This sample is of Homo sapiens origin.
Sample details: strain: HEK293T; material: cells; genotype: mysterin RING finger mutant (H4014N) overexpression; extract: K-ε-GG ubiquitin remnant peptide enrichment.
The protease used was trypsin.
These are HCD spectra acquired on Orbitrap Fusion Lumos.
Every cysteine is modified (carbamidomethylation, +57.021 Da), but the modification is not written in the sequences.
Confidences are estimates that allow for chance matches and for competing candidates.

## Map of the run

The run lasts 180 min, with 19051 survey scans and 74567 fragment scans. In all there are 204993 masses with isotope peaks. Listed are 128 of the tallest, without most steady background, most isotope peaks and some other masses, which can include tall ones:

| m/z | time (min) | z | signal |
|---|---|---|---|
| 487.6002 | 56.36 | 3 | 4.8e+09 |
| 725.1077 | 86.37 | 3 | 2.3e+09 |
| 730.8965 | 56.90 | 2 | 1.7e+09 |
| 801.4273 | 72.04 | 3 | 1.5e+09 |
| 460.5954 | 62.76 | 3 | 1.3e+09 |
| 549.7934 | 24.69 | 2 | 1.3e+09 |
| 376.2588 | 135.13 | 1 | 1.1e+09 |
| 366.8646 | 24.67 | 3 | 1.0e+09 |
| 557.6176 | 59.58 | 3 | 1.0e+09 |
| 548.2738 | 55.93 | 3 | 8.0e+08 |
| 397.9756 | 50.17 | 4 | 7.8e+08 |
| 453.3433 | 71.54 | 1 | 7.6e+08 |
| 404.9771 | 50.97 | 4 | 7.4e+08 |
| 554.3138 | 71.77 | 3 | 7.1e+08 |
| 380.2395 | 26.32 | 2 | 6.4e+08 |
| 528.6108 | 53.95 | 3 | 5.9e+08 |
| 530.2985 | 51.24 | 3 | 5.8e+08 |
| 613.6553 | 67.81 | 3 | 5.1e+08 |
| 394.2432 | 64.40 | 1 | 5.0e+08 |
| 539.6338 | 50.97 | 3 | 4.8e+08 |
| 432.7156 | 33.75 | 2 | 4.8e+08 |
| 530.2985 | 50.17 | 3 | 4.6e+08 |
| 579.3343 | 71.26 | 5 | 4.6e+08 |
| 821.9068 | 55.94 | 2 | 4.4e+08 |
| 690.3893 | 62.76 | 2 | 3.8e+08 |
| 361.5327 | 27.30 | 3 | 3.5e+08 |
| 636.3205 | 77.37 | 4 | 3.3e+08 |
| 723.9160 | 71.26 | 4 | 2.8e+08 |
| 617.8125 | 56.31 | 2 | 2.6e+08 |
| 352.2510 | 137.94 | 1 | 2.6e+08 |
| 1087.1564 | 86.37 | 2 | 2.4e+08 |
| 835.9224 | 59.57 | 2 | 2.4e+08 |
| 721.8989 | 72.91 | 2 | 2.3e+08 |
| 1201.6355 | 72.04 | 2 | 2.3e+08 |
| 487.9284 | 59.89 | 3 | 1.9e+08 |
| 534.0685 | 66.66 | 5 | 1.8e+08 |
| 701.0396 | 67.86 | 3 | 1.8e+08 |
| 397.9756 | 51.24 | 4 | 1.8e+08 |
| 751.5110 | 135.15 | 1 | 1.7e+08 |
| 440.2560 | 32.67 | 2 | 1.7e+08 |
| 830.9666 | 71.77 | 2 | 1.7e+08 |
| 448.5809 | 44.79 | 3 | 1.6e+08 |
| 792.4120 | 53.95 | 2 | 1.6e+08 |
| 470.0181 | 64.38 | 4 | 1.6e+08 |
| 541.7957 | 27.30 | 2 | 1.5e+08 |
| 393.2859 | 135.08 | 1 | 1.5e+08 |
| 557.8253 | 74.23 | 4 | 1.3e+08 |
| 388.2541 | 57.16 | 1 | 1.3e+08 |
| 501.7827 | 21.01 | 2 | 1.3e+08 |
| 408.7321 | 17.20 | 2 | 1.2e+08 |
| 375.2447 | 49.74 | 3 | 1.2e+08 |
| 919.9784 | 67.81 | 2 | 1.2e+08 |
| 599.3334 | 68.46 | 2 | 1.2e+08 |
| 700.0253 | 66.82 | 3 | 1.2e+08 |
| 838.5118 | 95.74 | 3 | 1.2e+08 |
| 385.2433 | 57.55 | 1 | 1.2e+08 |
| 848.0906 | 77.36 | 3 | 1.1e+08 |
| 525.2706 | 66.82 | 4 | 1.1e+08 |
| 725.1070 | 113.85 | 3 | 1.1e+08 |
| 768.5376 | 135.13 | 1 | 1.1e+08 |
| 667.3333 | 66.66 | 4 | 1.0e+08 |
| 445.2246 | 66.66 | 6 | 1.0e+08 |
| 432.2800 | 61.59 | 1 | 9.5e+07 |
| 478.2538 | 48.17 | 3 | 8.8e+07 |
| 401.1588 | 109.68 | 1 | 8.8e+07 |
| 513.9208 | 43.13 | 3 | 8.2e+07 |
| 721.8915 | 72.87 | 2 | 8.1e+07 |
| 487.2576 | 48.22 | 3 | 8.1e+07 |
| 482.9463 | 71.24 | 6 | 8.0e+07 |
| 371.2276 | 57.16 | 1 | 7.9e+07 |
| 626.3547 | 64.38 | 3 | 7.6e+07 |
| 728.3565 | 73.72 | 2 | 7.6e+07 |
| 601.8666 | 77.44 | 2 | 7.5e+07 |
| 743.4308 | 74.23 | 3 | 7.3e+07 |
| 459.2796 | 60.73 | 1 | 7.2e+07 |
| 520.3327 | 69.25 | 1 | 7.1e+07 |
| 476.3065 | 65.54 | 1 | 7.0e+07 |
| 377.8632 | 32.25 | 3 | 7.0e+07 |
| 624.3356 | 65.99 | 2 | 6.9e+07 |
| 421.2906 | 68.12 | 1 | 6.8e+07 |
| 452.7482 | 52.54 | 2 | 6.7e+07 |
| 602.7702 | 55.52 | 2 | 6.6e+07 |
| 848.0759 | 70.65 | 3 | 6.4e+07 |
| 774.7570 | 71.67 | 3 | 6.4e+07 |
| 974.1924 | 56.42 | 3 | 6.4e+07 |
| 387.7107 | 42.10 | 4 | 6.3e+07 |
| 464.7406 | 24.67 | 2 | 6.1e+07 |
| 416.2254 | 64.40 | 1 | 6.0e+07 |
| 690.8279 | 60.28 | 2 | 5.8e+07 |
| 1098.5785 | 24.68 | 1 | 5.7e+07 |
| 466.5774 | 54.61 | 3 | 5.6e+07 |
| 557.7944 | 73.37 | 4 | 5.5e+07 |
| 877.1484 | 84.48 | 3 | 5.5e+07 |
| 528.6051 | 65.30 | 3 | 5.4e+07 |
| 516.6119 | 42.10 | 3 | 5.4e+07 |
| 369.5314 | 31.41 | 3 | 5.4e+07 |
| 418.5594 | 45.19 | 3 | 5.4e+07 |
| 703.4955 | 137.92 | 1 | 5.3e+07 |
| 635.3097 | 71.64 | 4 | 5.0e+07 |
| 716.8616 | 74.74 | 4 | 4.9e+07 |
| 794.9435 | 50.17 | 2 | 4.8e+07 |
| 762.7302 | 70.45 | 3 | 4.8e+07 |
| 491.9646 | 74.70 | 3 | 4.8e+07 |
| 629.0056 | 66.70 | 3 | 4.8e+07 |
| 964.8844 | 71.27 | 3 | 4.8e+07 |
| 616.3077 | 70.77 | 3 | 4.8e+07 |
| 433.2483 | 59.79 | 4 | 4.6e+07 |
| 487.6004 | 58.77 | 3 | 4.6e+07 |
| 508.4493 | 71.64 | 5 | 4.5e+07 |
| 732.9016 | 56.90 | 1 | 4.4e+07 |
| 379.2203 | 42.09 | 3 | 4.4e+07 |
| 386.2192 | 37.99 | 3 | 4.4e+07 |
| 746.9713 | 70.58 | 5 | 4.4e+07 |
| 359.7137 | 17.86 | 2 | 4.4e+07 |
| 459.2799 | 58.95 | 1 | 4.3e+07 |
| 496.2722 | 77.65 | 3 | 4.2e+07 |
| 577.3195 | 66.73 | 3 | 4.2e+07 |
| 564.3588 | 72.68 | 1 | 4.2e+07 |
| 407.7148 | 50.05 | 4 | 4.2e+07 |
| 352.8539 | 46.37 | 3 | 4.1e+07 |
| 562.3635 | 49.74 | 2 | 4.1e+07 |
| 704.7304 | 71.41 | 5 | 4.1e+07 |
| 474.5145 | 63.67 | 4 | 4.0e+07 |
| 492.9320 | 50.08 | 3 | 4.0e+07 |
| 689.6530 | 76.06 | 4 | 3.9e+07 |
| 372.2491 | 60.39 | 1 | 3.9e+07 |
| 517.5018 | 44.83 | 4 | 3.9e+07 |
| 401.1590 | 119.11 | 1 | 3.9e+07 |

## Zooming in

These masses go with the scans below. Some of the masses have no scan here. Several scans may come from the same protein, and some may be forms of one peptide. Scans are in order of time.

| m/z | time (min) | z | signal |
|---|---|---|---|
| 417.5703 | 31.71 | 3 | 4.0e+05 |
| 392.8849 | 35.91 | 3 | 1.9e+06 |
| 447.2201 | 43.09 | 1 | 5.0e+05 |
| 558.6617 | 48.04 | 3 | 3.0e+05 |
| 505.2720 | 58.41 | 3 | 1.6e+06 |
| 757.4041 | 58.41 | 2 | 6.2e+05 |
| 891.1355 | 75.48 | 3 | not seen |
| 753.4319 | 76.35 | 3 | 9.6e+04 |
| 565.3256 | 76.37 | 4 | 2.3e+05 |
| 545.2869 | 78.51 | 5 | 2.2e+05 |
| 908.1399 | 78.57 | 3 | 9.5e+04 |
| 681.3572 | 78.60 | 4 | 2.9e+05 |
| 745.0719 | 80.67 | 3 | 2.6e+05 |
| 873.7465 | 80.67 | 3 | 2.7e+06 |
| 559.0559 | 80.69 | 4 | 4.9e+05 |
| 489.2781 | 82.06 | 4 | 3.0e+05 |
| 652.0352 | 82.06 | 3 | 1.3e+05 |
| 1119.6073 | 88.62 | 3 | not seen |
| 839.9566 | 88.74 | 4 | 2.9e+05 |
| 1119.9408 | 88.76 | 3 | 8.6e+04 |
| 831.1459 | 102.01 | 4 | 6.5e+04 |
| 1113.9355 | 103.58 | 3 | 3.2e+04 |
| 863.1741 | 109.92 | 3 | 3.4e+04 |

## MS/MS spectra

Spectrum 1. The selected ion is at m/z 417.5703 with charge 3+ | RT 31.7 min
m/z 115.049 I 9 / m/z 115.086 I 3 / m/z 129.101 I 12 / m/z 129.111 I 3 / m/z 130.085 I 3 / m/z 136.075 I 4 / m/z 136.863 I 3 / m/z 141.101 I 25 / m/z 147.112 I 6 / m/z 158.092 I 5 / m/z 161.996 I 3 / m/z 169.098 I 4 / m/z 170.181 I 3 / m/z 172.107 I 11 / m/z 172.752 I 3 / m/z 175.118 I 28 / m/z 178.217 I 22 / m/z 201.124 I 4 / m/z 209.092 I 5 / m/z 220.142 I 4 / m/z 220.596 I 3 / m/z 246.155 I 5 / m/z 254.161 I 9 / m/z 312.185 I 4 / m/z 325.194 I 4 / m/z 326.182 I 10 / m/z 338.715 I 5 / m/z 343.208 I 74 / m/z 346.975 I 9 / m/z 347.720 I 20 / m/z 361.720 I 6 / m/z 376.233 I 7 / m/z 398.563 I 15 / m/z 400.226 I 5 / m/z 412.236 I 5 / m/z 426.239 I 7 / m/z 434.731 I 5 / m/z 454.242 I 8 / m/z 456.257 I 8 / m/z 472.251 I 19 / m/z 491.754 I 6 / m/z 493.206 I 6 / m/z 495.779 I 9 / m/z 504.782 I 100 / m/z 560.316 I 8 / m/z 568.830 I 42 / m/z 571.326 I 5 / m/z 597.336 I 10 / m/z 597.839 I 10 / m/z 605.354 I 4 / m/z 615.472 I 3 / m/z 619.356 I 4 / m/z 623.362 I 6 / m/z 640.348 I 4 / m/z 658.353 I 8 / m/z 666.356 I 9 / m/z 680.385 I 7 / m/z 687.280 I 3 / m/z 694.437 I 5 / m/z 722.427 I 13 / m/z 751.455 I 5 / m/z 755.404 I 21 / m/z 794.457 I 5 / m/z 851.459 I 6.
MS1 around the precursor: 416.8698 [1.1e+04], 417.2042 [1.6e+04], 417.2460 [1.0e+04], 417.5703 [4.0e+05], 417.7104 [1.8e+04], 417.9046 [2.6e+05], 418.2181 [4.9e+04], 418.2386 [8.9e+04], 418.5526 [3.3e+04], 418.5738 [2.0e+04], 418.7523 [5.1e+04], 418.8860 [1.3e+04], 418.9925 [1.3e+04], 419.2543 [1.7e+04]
Peptide matches:
1. K[+114.0429]PRPSVEPAR [99%]
Annotation:
int PA-CO: 141.101
y(1)-NH3+: 158.092
int PA: 169.098
y(3)++: 172.107
y(1)+: 175.118
y(2)+: 246.155
int PR: 254.161
y(3)-NH3+: 326.182
y(3)+: 343.208
y(4)-H2O+: 454.242
y(8)++: 456.257
y(4)+: 472.251
y(9)-H2O++: 495.779
y(9)++: 504.782
y(5)+: 571.326
y(6)-H2O+: 640.348
y(6)+: 658.353
int PRPSVE: 666.356
b(5)+: 680.385
y(7)+: 755.404

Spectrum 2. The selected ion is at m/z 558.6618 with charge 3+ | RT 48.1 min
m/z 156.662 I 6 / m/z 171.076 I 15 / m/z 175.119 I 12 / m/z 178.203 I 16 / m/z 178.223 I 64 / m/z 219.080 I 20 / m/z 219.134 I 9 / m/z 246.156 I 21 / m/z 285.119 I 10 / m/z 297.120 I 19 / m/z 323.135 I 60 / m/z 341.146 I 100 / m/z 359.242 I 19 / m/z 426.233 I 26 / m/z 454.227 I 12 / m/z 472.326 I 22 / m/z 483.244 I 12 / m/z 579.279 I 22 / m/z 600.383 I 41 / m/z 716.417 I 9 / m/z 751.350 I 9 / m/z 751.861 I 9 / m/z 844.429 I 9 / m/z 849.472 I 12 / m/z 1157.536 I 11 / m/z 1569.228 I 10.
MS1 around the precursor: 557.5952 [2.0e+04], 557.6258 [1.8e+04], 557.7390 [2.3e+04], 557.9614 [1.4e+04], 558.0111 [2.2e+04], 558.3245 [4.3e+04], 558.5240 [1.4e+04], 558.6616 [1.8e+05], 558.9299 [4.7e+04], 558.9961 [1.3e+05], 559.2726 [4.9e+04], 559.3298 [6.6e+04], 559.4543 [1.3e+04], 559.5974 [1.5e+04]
Peptide matches:
1. K[+114.0429]PLTYQTKQLIAR [70%]
2. KPLTYQTK[+114.0429]QLIAR [25%]
Too few site-determining ions to place the modification firmly.
Annotation (first sequence):
y(1)+: 175.119
y(2)+: 246.156
y(3)+: 359.242
y(4)+: 472.326
y(5)+: 600.383
y(12)++: 716.417

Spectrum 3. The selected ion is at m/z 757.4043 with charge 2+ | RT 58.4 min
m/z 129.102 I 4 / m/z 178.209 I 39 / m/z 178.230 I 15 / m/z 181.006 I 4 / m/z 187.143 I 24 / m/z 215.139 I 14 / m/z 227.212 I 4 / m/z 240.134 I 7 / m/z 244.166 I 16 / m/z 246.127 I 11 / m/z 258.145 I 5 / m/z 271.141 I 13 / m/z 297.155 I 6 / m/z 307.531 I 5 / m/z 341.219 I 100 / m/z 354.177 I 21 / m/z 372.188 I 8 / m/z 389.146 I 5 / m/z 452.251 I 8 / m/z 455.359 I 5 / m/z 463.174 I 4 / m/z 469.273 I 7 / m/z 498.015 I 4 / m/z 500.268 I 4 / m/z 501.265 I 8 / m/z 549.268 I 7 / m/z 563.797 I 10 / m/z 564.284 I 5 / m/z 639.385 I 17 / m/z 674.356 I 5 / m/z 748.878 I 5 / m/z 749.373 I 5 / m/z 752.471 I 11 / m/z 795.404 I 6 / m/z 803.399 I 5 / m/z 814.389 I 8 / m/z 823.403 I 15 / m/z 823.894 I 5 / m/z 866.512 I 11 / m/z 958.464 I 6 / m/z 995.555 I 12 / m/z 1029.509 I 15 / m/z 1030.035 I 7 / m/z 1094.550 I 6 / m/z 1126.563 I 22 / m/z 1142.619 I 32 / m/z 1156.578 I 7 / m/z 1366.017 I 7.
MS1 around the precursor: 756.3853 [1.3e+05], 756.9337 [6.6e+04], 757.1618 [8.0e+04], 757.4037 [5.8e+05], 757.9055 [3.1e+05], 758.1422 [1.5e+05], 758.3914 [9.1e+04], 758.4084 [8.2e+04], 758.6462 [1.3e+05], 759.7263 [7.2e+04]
Peptide matches:
1. EK[+114.0429]FENLGIQPPK [99%]
Annotation:
y(1)-H2O+: 129.102
y(2)+: 244.166
y(3)+: 341.219
b(2)-H2O+: 354.177
b(2)+: 372.188
y(4)-NH3+: 452.251
y(4)+: 469.273
y(6)+: 639.385
y(7)+: 752.471
y(8)+: 866.512
y(9)+: 995.555
y(10)+: 1142.619
b(9)-NH3+: 1156.578

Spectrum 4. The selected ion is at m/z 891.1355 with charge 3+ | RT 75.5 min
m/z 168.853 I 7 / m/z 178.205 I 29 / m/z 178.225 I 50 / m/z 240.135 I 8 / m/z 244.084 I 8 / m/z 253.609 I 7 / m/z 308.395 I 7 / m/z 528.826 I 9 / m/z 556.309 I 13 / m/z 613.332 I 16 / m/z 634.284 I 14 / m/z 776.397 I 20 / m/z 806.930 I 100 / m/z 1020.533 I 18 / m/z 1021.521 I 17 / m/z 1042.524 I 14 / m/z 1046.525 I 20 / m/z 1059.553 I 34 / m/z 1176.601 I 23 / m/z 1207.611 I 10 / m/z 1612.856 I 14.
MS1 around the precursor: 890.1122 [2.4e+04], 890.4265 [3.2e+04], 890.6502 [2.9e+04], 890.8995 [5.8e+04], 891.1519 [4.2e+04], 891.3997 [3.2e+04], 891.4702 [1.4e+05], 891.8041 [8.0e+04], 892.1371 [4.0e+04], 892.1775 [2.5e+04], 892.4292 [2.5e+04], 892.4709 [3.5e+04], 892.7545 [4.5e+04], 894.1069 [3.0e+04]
Peptide matches:
1. EKFENLGIQPPK[+114.0429]GVLMYGPPGTGK [90%]
Annotation:
b(2)-H2O+: 240.135
y(6)+: 556.309
y(7)+: 613.332
y(8)+: 776.397
y(15)++: 806.930
y(10)+: 1020.533
b(17)-NH3++: 1021.521
b(9)-NH3+: 1042.524
b(9)+: 1059.553
y(12)+: 1176.601
y(15)+: 1612.856

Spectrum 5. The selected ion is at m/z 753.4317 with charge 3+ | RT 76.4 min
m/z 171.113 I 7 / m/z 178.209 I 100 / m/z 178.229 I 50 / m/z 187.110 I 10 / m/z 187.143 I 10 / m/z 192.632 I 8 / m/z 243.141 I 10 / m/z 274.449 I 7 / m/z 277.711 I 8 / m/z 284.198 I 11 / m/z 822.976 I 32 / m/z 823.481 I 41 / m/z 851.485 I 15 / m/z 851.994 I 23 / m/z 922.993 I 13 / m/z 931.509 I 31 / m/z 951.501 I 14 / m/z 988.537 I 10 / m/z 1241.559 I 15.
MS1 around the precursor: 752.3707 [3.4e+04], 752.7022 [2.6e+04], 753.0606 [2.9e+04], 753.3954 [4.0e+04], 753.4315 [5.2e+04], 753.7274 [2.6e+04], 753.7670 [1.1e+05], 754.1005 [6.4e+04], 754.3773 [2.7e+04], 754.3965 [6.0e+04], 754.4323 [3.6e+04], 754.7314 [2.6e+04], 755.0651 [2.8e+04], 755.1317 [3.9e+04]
Peptide matches:
1. VALLCGPPGLGK[+114.0429]TTLAHVIAR [90%]
Annotation:
b(2)+: 171.113
b(3)+: 284.198
y(15)++: 822.976
y(15)++ M+1: 823.481
y(16)++: 851.485
y(17)-NH3++: 922.993
y(17)++: 931.509

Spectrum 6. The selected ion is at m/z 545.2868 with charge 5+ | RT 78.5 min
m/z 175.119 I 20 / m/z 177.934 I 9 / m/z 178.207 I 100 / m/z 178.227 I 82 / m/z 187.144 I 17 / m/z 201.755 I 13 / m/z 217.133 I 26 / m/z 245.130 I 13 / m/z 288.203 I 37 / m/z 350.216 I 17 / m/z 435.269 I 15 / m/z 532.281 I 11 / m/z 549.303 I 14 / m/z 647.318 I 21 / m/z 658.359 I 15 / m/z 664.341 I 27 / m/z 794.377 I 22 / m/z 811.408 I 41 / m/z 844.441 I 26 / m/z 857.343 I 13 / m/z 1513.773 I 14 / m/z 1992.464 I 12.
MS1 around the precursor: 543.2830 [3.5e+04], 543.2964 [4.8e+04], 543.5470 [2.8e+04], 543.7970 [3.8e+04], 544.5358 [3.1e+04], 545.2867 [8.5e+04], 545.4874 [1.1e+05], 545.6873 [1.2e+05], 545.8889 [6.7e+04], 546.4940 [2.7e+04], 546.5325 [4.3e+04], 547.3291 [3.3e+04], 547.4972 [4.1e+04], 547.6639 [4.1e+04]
Peptide matches:
1. VLHAAASAGEHEK[+114.0429]VVQGLFDNFLR [90%]
Annotation:
y(1)+: 175.119
y(2)+: 288.203
b(3)+: 350.216
y(3)+: 435.269
y(4)-NH3+: 532.281
y(5)-NH3+: 647.318
y(5)+: 664.341
y(6)-NH3+: 794.377
y(6)+: 811.408

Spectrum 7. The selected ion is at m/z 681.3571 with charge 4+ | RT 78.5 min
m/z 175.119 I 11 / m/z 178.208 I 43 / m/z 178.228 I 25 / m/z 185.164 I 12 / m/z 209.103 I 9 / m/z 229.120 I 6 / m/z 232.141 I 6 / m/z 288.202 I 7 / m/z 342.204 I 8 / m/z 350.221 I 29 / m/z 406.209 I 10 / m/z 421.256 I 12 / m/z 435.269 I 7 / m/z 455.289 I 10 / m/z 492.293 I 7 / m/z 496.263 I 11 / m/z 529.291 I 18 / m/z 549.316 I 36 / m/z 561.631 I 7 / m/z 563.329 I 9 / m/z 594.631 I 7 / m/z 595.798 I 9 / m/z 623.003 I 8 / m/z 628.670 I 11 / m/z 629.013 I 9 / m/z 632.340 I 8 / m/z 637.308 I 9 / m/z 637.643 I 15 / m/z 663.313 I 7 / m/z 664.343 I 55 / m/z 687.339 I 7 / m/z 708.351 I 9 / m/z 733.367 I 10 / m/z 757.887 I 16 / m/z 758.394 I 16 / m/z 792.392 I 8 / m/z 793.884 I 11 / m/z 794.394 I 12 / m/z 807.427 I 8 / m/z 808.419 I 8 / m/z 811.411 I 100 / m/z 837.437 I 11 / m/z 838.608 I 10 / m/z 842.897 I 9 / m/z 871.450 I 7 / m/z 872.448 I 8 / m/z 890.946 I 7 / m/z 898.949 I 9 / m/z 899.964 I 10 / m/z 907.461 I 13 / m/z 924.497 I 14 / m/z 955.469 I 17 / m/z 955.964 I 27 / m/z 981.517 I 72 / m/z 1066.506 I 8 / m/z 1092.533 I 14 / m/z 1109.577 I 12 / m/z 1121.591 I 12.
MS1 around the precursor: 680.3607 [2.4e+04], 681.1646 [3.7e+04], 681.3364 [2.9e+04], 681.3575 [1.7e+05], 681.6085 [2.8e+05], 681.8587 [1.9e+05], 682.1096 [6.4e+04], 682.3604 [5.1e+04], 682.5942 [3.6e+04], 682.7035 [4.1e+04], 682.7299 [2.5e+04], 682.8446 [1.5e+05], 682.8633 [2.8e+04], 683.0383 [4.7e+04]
The same neutral mass as scan 6, at another charge and at about the same time. Recurring here: scan 6's b(3)+, y(1)+, y(2)+, y(3)+, y(5)+ and y(6)+.
Peptide matches:
1. VLHAAASAGEHEK[+114.0429]VVQGLFDNFLR [99%]
Annotation:
y(1)+: 175.119
a(2)+: 185.164
int HA: 209.103
y(2)+: 288.202
b(3)+: 350.221
y(6)++: 406.209
b(4)+: 421.256
y(3)+: 435.269
b(5)+: 492.293
y(4)+: 549.316
b(6)+: 563.329
y(5)+: 664.343
b(13)++: 708.351
b(14)++: 757.887
b(14)++ M+1: 758.394
y(6)-NH3+: 794.394
b(15)++: 807.427
y(6)+: 811.411
y(22)+++: 837.437
b(16)++: 871.450
b(17)-H2O++: 890.946
b(17)++: 899.964
b(10)+: 907.461
y(7)+: 924.497
y(8)+: 981.517
y(9)-NH3+: 1092.533
y(9)+: 1109.577

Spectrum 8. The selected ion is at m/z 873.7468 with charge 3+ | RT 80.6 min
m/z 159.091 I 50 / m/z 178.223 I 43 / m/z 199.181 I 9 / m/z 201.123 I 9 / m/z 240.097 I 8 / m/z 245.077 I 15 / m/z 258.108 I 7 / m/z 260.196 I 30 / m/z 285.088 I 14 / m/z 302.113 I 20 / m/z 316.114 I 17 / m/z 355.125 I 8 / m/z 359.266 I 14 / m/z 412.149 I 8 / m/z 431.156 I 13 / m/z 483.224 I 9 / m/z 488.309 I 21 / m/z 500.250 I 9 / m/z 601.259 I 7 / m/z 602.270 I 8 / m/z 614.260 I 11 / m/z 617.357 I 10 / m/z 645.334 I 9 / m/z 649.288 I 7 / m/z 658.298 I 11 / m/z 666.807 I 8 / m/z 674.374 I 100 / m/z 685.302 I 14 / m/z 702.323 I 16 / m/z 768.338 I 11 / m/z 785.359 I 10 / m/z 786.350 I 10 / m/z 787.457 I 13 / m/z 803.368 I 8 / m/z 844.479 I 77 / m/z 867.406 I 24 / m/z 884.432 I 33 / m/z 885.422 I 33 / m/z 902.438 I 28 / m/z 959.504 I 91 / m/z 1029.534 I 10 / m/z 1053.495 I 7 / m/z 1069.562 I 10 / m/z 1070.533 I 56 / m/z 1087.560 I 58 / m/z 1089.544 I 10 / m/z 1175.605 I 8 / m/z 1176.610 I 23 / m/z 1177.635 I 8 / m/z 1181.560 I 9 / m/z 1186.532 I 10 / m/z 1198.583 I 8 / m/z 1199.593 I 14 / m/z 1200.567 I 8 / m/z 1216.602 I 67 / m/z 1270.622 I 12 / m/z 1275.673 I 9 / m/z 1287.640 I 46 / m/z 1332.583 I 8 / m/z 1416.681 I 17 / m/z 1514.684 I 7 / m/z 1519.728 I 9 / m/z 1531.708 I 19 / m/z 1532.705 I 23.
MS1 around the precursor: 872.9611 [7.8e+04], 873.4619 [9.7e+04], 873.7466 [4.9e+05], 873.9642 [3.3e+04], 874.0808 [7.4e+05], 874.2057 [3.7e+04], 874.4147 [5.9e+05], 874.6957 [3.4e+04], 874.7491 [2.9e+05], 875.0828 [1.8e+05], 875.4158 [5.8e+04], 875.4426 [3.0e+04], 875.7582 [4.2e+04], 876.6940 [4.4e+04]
Peptide matches:
1. QEK[+114.0429]MATVWDEAEQDGIGEEVLK [99%]
Annotation:
imm. W: 159.091
int TV: 201.123
b(2)-H2O+: 240.097
int DE: 245.077
b(2)+: 258.108
y(2)+: 260.196
int WD: 302.113
int DEA: 316.114
y(3)+: 359.266
int WDE: 431.156
b(3)-NH3+: 483.224
y(4)+: 488.309
b(3)+: 500.250
b(9)++: 602.270
b(4)-NH3+: 614.260
y(5)+: 617.357
b(10)++: 666.807
y(6)+: 674.374
b(5)-NH3+: 685.302
b(5)+: 702.323
b(6)-H2O+: 785.359
b(6)-NH3+: 786.350
y(7)+: 787.457
b(6)+: 803.368
y(8)+: 844.479
b(7)-H2O+: 884.432
b(7)-NH3+: 885.422
b(7)+: 902.438
y(9)+: 959.504
y(10)-H2O+: 1069.562
y(10)-NH3+: 1070.533
y(10)+: 1087.560
y(20)++: 1181.560
b(9)-NH3+: 1186.532
y(11)-H2O+: 1198.583
y(11)-NH3+: 1199.593
y(11)+: 1216.602
y(12)-NH3+: 1270.622
y(12)+: 1287.640
b(10)+: 1332.583
y(13)+: 1416.681
y(14)+: 1531.708
y(14)+ M+1: 1532.705

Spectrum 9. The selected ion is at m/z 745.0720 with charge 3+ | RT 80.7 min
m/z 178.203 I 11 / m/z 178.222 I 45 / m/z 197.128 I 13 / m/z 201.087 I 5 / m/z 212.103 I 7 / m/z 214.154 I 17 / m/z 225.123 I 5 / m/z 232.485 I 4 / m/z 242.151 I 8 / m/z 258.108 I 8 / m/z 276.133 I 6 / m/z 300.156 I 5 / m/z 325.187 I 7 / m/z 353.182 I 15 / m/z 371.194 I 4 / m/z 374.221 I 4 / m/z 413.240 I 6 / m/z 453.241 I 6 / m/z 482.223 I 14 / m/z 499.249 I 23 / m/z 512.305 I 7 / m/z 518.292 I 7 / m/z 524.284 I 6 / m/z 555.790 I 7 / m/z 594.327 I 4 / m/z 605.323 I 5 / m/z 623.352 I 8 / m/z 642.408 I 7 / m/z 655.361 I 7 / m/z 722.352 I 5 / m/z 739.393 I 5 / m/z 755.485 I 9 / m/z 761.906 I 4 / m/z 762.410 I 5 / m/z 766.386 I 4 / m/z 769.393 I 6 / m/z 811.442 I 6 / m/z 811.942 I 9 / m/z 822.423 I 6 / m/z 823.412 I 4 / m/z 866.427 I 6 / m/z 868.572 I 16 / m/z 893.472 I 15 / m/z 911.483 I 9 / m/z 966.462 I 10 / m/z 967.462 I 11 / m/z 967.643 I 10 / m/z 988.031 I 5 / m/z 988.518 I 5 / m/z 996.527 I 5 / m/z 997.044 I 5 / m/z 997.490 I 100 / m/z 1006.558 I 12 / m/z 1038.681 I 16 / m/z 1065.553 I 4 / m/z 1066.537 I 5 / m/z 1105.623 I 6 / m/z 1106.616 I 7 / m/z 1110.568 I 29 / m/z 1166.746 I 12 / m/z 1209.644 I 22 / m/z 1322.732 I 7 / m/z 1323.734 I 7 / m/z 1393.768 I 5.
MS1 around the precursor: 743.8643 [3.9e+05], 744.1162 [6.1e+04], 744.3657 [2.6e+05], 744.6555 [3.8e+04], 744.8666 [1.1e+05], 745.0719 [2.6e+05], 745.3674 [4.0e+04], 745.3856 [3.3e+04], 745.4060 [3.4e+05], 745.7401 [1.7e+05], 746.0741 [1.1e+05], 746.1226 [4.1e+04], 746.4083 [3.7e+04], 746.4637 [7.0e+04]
Peptide matches:
1. QIQELVEAIVLPMNHK[+114.0429]EK [95%]
Annotation:
int EA: 201.087
a(2)+: 214.154
b(2)-NH3+: 225.123
b(2)+: 242.151
int QE: 258.108
int VEA: 300.156
b(3)-NH3+: 353.182
int IQE: 371.194
int LVEA: 413.240
b(4)-NH3+: 482.223
b(4)+: 499.249
y(3)+: 518.292
y(8)++: 555.790
b(5)-H2O+: 594.327
y(9)++: 605.323
y(4)+: 655.361
parent-NH3+++: 739.393
y(12)++: 761.906
y(12)++ M+1: 762.410
y(5)+: 769.393
y(13)++: 811.442
y(13)++ M+1: 811.942
b(7)-H2O+: 822.423
b(7)-NH3+: 823.412
b(8)-H2O+: 893.472
b(8)+: 911.483
y(16)-NH3++: 988.031
y(16)++: 996.527
y(7)+: 997.490
b(9)-H2O+: 1006.558
b(10)-H2O+: 1105.623
b(10)-NH3+: 1106.616
y(8)+: 1110.568
y(9)+: 1209.644
y(10)+: 1322.732
y(10)+ M+1: 1323.734
y(11)+: 1393.768

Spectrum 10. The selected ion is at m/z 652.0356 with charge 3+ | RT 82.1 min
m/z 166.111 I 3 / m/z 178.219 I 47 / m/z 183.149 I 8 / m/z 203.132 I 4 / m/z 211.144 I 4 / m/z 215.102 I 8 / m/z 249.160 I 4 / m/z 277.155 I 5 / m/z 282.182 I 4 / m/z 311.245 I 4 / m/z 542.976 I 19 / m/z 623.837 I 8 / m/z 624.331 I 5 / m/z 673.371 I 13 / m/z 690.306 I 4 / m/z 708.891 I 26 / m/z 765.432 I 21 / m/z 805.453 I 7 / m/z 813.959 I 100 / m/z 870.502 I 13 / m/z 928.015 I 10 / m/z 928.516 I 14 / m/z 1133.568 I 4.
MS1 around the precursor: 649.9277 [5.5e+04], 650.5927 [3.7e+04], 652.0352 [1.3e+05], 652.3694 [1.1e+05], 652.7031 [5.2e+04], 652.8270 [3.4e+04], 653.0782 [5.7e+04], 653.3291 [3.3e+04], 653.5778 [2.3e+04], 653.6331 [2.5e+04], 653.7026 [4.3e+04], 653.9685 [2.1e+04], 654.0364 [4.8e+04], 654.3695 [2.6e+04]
Peptide matches:
1. VDLPLAVLSK[+114.0429]MDINRR [99%]
Annotation:
int LP-CO: 183.149
int LP: 211.144
b(2)+: 215.102
int PLA: 282.182
y(13)+++: 542.976
y(9)++: 623.837
y(5)+: 673.371
y(11)++: 708.891
y(12)++: 765.432
y(13)++: 813.959
y(14)++: 870.502
y(15)++: 928.015
y(15)++ M+1: 928.516

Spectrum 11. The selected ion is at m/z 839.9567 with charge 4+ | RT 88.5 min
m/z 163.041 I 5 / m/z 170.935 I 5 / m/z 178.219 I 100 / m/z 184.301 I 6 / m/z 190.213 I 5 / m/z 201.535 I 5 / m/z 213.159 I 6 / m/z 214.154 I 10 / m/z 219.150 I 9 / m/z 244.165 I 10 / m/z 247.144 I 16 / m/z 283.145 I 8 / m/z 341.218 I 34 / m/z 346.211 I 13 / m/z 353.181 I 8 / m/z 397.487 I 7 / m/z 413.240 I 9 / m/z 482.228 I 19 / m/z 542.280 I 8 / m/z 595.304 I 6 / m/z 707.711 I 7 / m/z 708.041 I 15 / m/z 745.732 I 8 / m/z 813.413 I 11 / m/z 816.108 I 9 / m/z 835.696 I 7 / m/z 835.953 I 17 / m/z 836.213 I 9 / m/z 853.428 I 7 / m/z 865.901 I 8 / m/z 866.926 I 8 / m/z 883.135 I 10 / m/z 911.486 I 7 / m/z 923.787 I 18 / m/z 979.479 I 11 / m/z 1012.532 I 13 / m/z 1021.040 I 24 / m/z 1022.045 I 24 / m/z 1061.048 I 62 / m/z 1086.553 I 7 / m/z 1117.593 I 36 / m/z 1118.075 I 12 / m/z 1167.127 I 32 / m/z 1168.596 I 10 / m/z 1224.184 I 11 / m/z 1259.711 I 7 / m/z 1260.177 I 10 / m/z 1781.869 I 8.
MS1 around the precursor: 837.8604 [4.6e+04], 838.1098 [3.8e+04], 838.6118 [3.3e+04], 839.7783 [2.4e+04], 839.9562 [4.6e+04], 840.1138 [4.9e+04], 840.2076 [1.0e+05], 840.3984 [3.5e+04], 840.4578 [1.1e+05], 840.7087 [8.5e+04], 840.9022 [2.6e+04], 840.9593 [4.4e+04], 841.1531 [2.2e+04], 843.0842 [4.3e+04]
Peptide matches:
1. QIQELVEAIVLPMNHKEK[+114.0429]FENLGIQPPK [45%]
2. QIQELVEAIVLPMNHK[+114.0429]EKFENLGIQPPK [45%]
Too few site-determining ions to place the modification firmly.
Annotation (first sequence):
a(2)+: 214.154
y(2)+: 244.165
y(3)+: 341.218
b(3)-NH3+: 353.181
int LVEA: 413.240
b(4)-NH3+: 482.228
b(5)-NH3+: 595.304
y(17)+++: 707.711
y(17)+++ M+1: 708.041
y(20)+++: 816.108
parent-NH3++++: 835.696
parent-NH3++++ M+1: 835.953
b(8)+: 911.486
y(16)++: 1012.532
y(17)++: 1061.048
y(18)++: 1117.593
y(19)++: 1167.127

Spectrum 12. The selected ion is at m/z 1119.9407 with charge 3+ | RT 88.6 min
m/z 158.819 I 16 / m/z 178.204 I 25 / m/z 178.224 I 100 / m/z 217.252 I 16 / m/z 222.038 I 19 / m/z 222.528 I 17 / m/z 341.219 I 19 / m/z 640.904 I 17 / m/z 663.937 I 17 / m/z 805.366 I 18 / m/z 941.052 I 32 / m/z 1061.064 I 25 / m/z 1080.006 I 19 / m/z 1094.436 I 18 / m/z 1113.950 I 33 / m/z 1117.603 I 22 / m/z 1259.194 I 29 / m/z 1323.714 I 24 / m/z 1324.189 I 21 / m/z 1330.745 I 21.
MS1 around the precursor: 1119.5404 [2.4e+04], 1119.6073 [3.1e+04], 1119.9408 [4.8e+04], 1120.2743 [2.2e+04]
Peptide matches:
1. QIQELVEAIVLPMNHK[+114.0429]EKFENLGIQPPK selected as M+1 [30%]
2. QIQELVEAIVLPMNHKEK[+114.0429]FENLGIQPPK selected as M+1 [30%]
Too few site-determining ions to place the modification firmly.
Annotation (first sequence):
y(3)+: 341.219
y(17)++: 1061.064
parent-NH3+++: 1113.950
y(18)++: 1117.603
y(21)++: 1259.194
y(22)++: 1323.714

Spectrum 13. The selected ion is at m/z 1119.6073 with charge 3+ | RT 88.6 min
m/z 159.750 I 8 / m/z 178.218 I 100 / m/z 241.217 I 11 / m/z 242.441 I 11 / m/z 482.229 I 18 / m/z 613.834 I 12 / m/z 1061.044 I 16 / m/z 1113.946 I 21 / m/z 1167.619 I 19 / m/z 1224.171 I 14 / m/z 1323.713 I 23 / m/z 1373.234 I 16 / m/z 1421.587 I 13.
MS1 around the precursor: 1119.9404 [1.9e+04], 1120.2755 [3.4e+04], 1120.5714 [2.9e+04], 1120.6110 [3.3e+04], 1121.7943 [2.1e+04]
Peptide matches:
1. QIQELVEAIVLPMNHK[+114.0429]EKFENLGIQPPK [30%]
2. QIQELVEAIVLPMNHKEK[+114.0429]FENLGIQPPK [30%]
Too few site-determining ions to place the modification firmly.
Annotation (first sequence):
b(4)-NH3+: 482.229
y(17)++: 1061.044
parent-NH3+++: 1113.946
y(22)++: 1323.713
y(23)++: 1373.234

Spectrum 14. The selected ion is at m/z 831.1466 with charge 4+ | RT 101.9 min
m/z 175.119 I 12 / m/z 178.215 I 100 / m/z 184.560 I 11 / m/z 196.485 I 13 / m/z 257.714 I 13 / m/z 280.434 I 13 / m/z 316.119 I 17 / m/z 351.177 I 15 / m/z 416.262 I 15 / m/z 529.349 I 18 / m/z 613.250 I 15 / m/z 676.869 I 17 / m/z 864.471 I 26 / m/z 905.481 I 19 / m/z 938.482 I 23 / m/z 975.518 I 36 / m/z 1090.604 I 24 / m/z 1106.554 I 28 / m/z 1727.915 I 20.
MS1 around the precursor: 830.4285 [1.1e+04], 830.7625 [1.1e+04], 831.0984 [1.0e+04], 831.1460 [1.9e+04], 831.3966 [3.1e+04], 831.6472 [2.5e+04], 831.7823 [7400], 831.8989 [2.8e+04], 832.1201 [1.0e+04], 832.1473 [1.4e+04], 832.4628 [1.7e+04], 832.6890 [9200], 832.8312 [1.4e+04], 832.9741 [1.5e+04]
Peptide matches:
1. MATVWDEAEQDGIGEEVLK[+114.0429]MSTEEIIQR [60%]
Annotation:
y(1)+: 175.119
y(3)+: 416.262
y(4)+: 529.349
y(15)++: 938.482
y(8)+: 975.518
y(9)+: 1106.554

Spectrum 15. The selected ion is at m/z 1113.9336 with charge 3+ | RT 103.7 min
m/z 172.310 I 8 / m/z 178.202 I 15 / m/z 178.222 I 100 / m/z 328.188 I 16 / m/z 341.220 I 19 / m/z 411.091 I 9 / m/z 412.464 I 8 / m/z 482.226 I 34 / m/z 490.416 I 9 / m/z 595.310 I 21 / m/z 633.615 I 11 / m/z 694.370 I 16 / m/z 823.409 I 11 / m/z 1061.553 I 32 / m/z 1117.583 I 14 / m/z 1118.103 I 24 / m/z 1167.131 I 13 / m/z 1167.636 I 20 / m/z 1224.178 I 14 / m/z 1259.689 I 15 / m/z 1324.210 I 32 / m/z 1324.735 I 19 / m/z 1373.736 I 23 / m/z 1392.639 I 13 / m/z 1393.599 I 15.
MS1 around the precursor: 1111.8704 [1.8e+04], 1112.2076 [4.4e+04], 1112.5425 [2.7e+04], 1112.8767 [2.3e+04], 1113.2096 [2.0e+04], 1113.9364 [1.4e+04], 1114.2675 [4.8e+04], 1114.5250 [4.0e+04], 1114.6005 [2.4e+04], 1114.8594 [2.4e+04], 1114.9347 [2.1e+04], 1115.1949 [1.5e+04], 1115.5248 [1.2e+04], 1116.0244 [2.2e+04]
Peptide matches:
1. [-17.0265]-QIQELVEAIVLPMNHK[+114.0429]EKFENLGIQPPK [45%]
2. [-17.0265]-QIQELVEAIVLPMNHKEK[+114.0429]FENLGIQPPK [40%]
Too few site-determining ions to place the modification firmly.
Annotation (first sequence):
y(3)+: 341.220
b(4)+: 482.226
b(5)+: 595.310
b(6)+: 694.370
y(18)++: 1117.583
y(19)++: 1167.131
y(19)++ M+1: 1167.636

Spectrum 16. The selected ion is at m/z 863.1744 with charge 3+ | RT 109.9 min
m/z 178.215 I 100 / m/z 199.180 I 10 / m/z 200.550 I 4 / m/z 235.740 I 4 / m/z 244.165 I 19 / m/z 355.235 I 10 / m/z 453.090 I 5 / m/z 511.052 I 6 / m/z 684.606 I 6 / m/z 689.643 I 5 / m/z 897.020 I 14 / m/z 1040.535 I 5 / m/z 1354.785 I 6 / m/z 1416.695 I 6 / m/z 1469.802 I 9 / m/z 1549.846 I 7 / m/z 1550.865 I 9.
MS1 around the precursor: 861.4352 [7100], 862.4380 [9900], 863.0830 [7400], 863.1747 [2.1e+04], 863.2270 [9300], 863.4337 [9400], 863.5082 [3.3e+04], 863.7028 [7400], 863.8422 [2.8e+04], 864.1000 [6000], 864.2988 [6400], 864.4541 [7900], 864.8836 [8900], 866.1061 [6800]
Peptide matches:
1. LLQLVDLPLLDSLLK[+114.0429]QQEAVPK [60%]
Annotation:
a(2)+: 199.180
y(2)+: 244.165
b(3)+: 355.235
y(15)++: 897.020
y(11)+: 1354.785
y(12)+: 1469.802

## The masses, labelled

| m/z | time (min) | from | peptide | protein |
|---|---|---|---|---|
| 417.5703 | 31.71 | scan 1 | K[+114.0429]PRPSVEPAR | CHTF18 |
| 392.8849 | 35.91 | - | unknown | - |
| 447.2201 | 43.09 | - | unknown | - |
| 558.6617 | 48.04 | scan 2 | K[+114.0429]PLTYQTKQLIAR (site uncertain) | CHTF18 |
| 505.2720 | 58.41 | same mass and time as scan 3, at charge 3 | EK[+114.0429]FENLGIQPPK | PSMC3 |
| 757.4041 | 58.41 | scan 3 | EK[+114.0429]FENLGIQPPK | PSMC3 |
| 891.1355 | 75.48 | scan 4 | EKFENLGIQPPK[+114.0429]GVLMYGPPGTGK | PSMC3 |
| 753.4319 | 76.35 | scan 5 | VALLCGPPGLGK[+114.0429]TTLAHVIAR | CHTF18 |
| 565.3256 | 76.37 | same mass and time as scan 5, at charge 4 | VALLCGPPGLGK[+114.0429]TTLAHVIAR | CHTF18 |
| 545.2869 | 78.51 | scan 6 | VLHAAASAGEHEK[+114.0429]VVQGLFDNFLR | CHTF18 |
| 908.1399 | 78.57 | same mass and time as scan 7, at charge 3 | VLHAAASAGEHEK[+114.0429]VVQGLFDNFLR | CHTF18 |
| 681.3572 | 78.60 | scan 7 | VLHAAASAGEHEK[+114.0429]VVQGLFDNFLR | CHTF18 |
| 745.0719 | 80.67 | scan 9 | QIQELVEAIVLPMNHK[+114.0429]EK | PSMC3 |
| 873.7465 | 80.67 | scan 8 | QEK[+114.0429]MATVWDEAEQDGIGEEVLK | PSMC3 |
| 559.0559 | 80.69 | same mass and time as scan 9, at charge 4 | QIQELVEAIVLPMNHK[+114.0429]EK | PSMC3 |
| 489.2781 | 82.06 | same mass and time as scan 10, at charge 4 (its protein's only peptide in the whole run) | VDLPLAVLSK[+114.0429]MDINRR | DCTPP1 (rests on one peptide) |
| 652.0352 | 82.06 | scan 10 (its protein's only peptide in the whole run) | VDLPLAVLSK[+114.0429]MDINRR | DCTPP1 (rests on one peptide) |
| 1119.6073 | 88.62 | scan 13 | QIQELVEAIVLPMNHK[+114.0429]EKFENLGIQPPK (only a guess) | PSMC3, if the peptide is right |
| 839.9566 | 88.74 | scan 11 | QIQELVEAIVLPMNHKEK[+114.0429]FENLGIQPPK (site uncertain) | PSMC3 |
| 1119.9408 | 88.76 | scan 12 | QIQELVEAIVLPMNHK[+114.0429]EKFENLGIQPPK selected as M+1 (only a guess) | PSMC3, if the peptide is right |
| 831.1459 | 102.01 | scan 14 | MATVWDEAEQDGIGEEVLK[+114.0429]MSTEEIIQR (uncertain) | PSMC3, if the peptide is right |
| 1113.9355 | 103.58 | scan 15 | [-17.0265]-QIQELVEAIVLPMNHK[+114.0429]EKFENLGIQPPK (site uncertain) | PSMC3 |
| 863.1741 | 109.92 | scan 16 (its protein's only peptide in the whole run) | LLQLVDLPLLDSLLK[+114.0429]QQEAVPK (uncertain) | DEPDC7, if the peptide is right (rests on one peptide) |

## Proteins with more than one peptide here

- Scans 1, 2, 5, 6 and 7: 4 peptides of Chromosome transmission fidelity protein 18 homolog (CHTF18, Q8WVB6). These scans cover residues 324-333, 369-389, 635-658 and 834-846 of its 975 residues.
- Scans 3, 4, 8, 9, 11 and 15: 5 peptides of 26S proteasome regulatory subunit 6A (PSMC3, P17980). These scans cover residues 14-35 and 194-233 of its 439 residues. Scans 12, 13 and 14 may belong here too.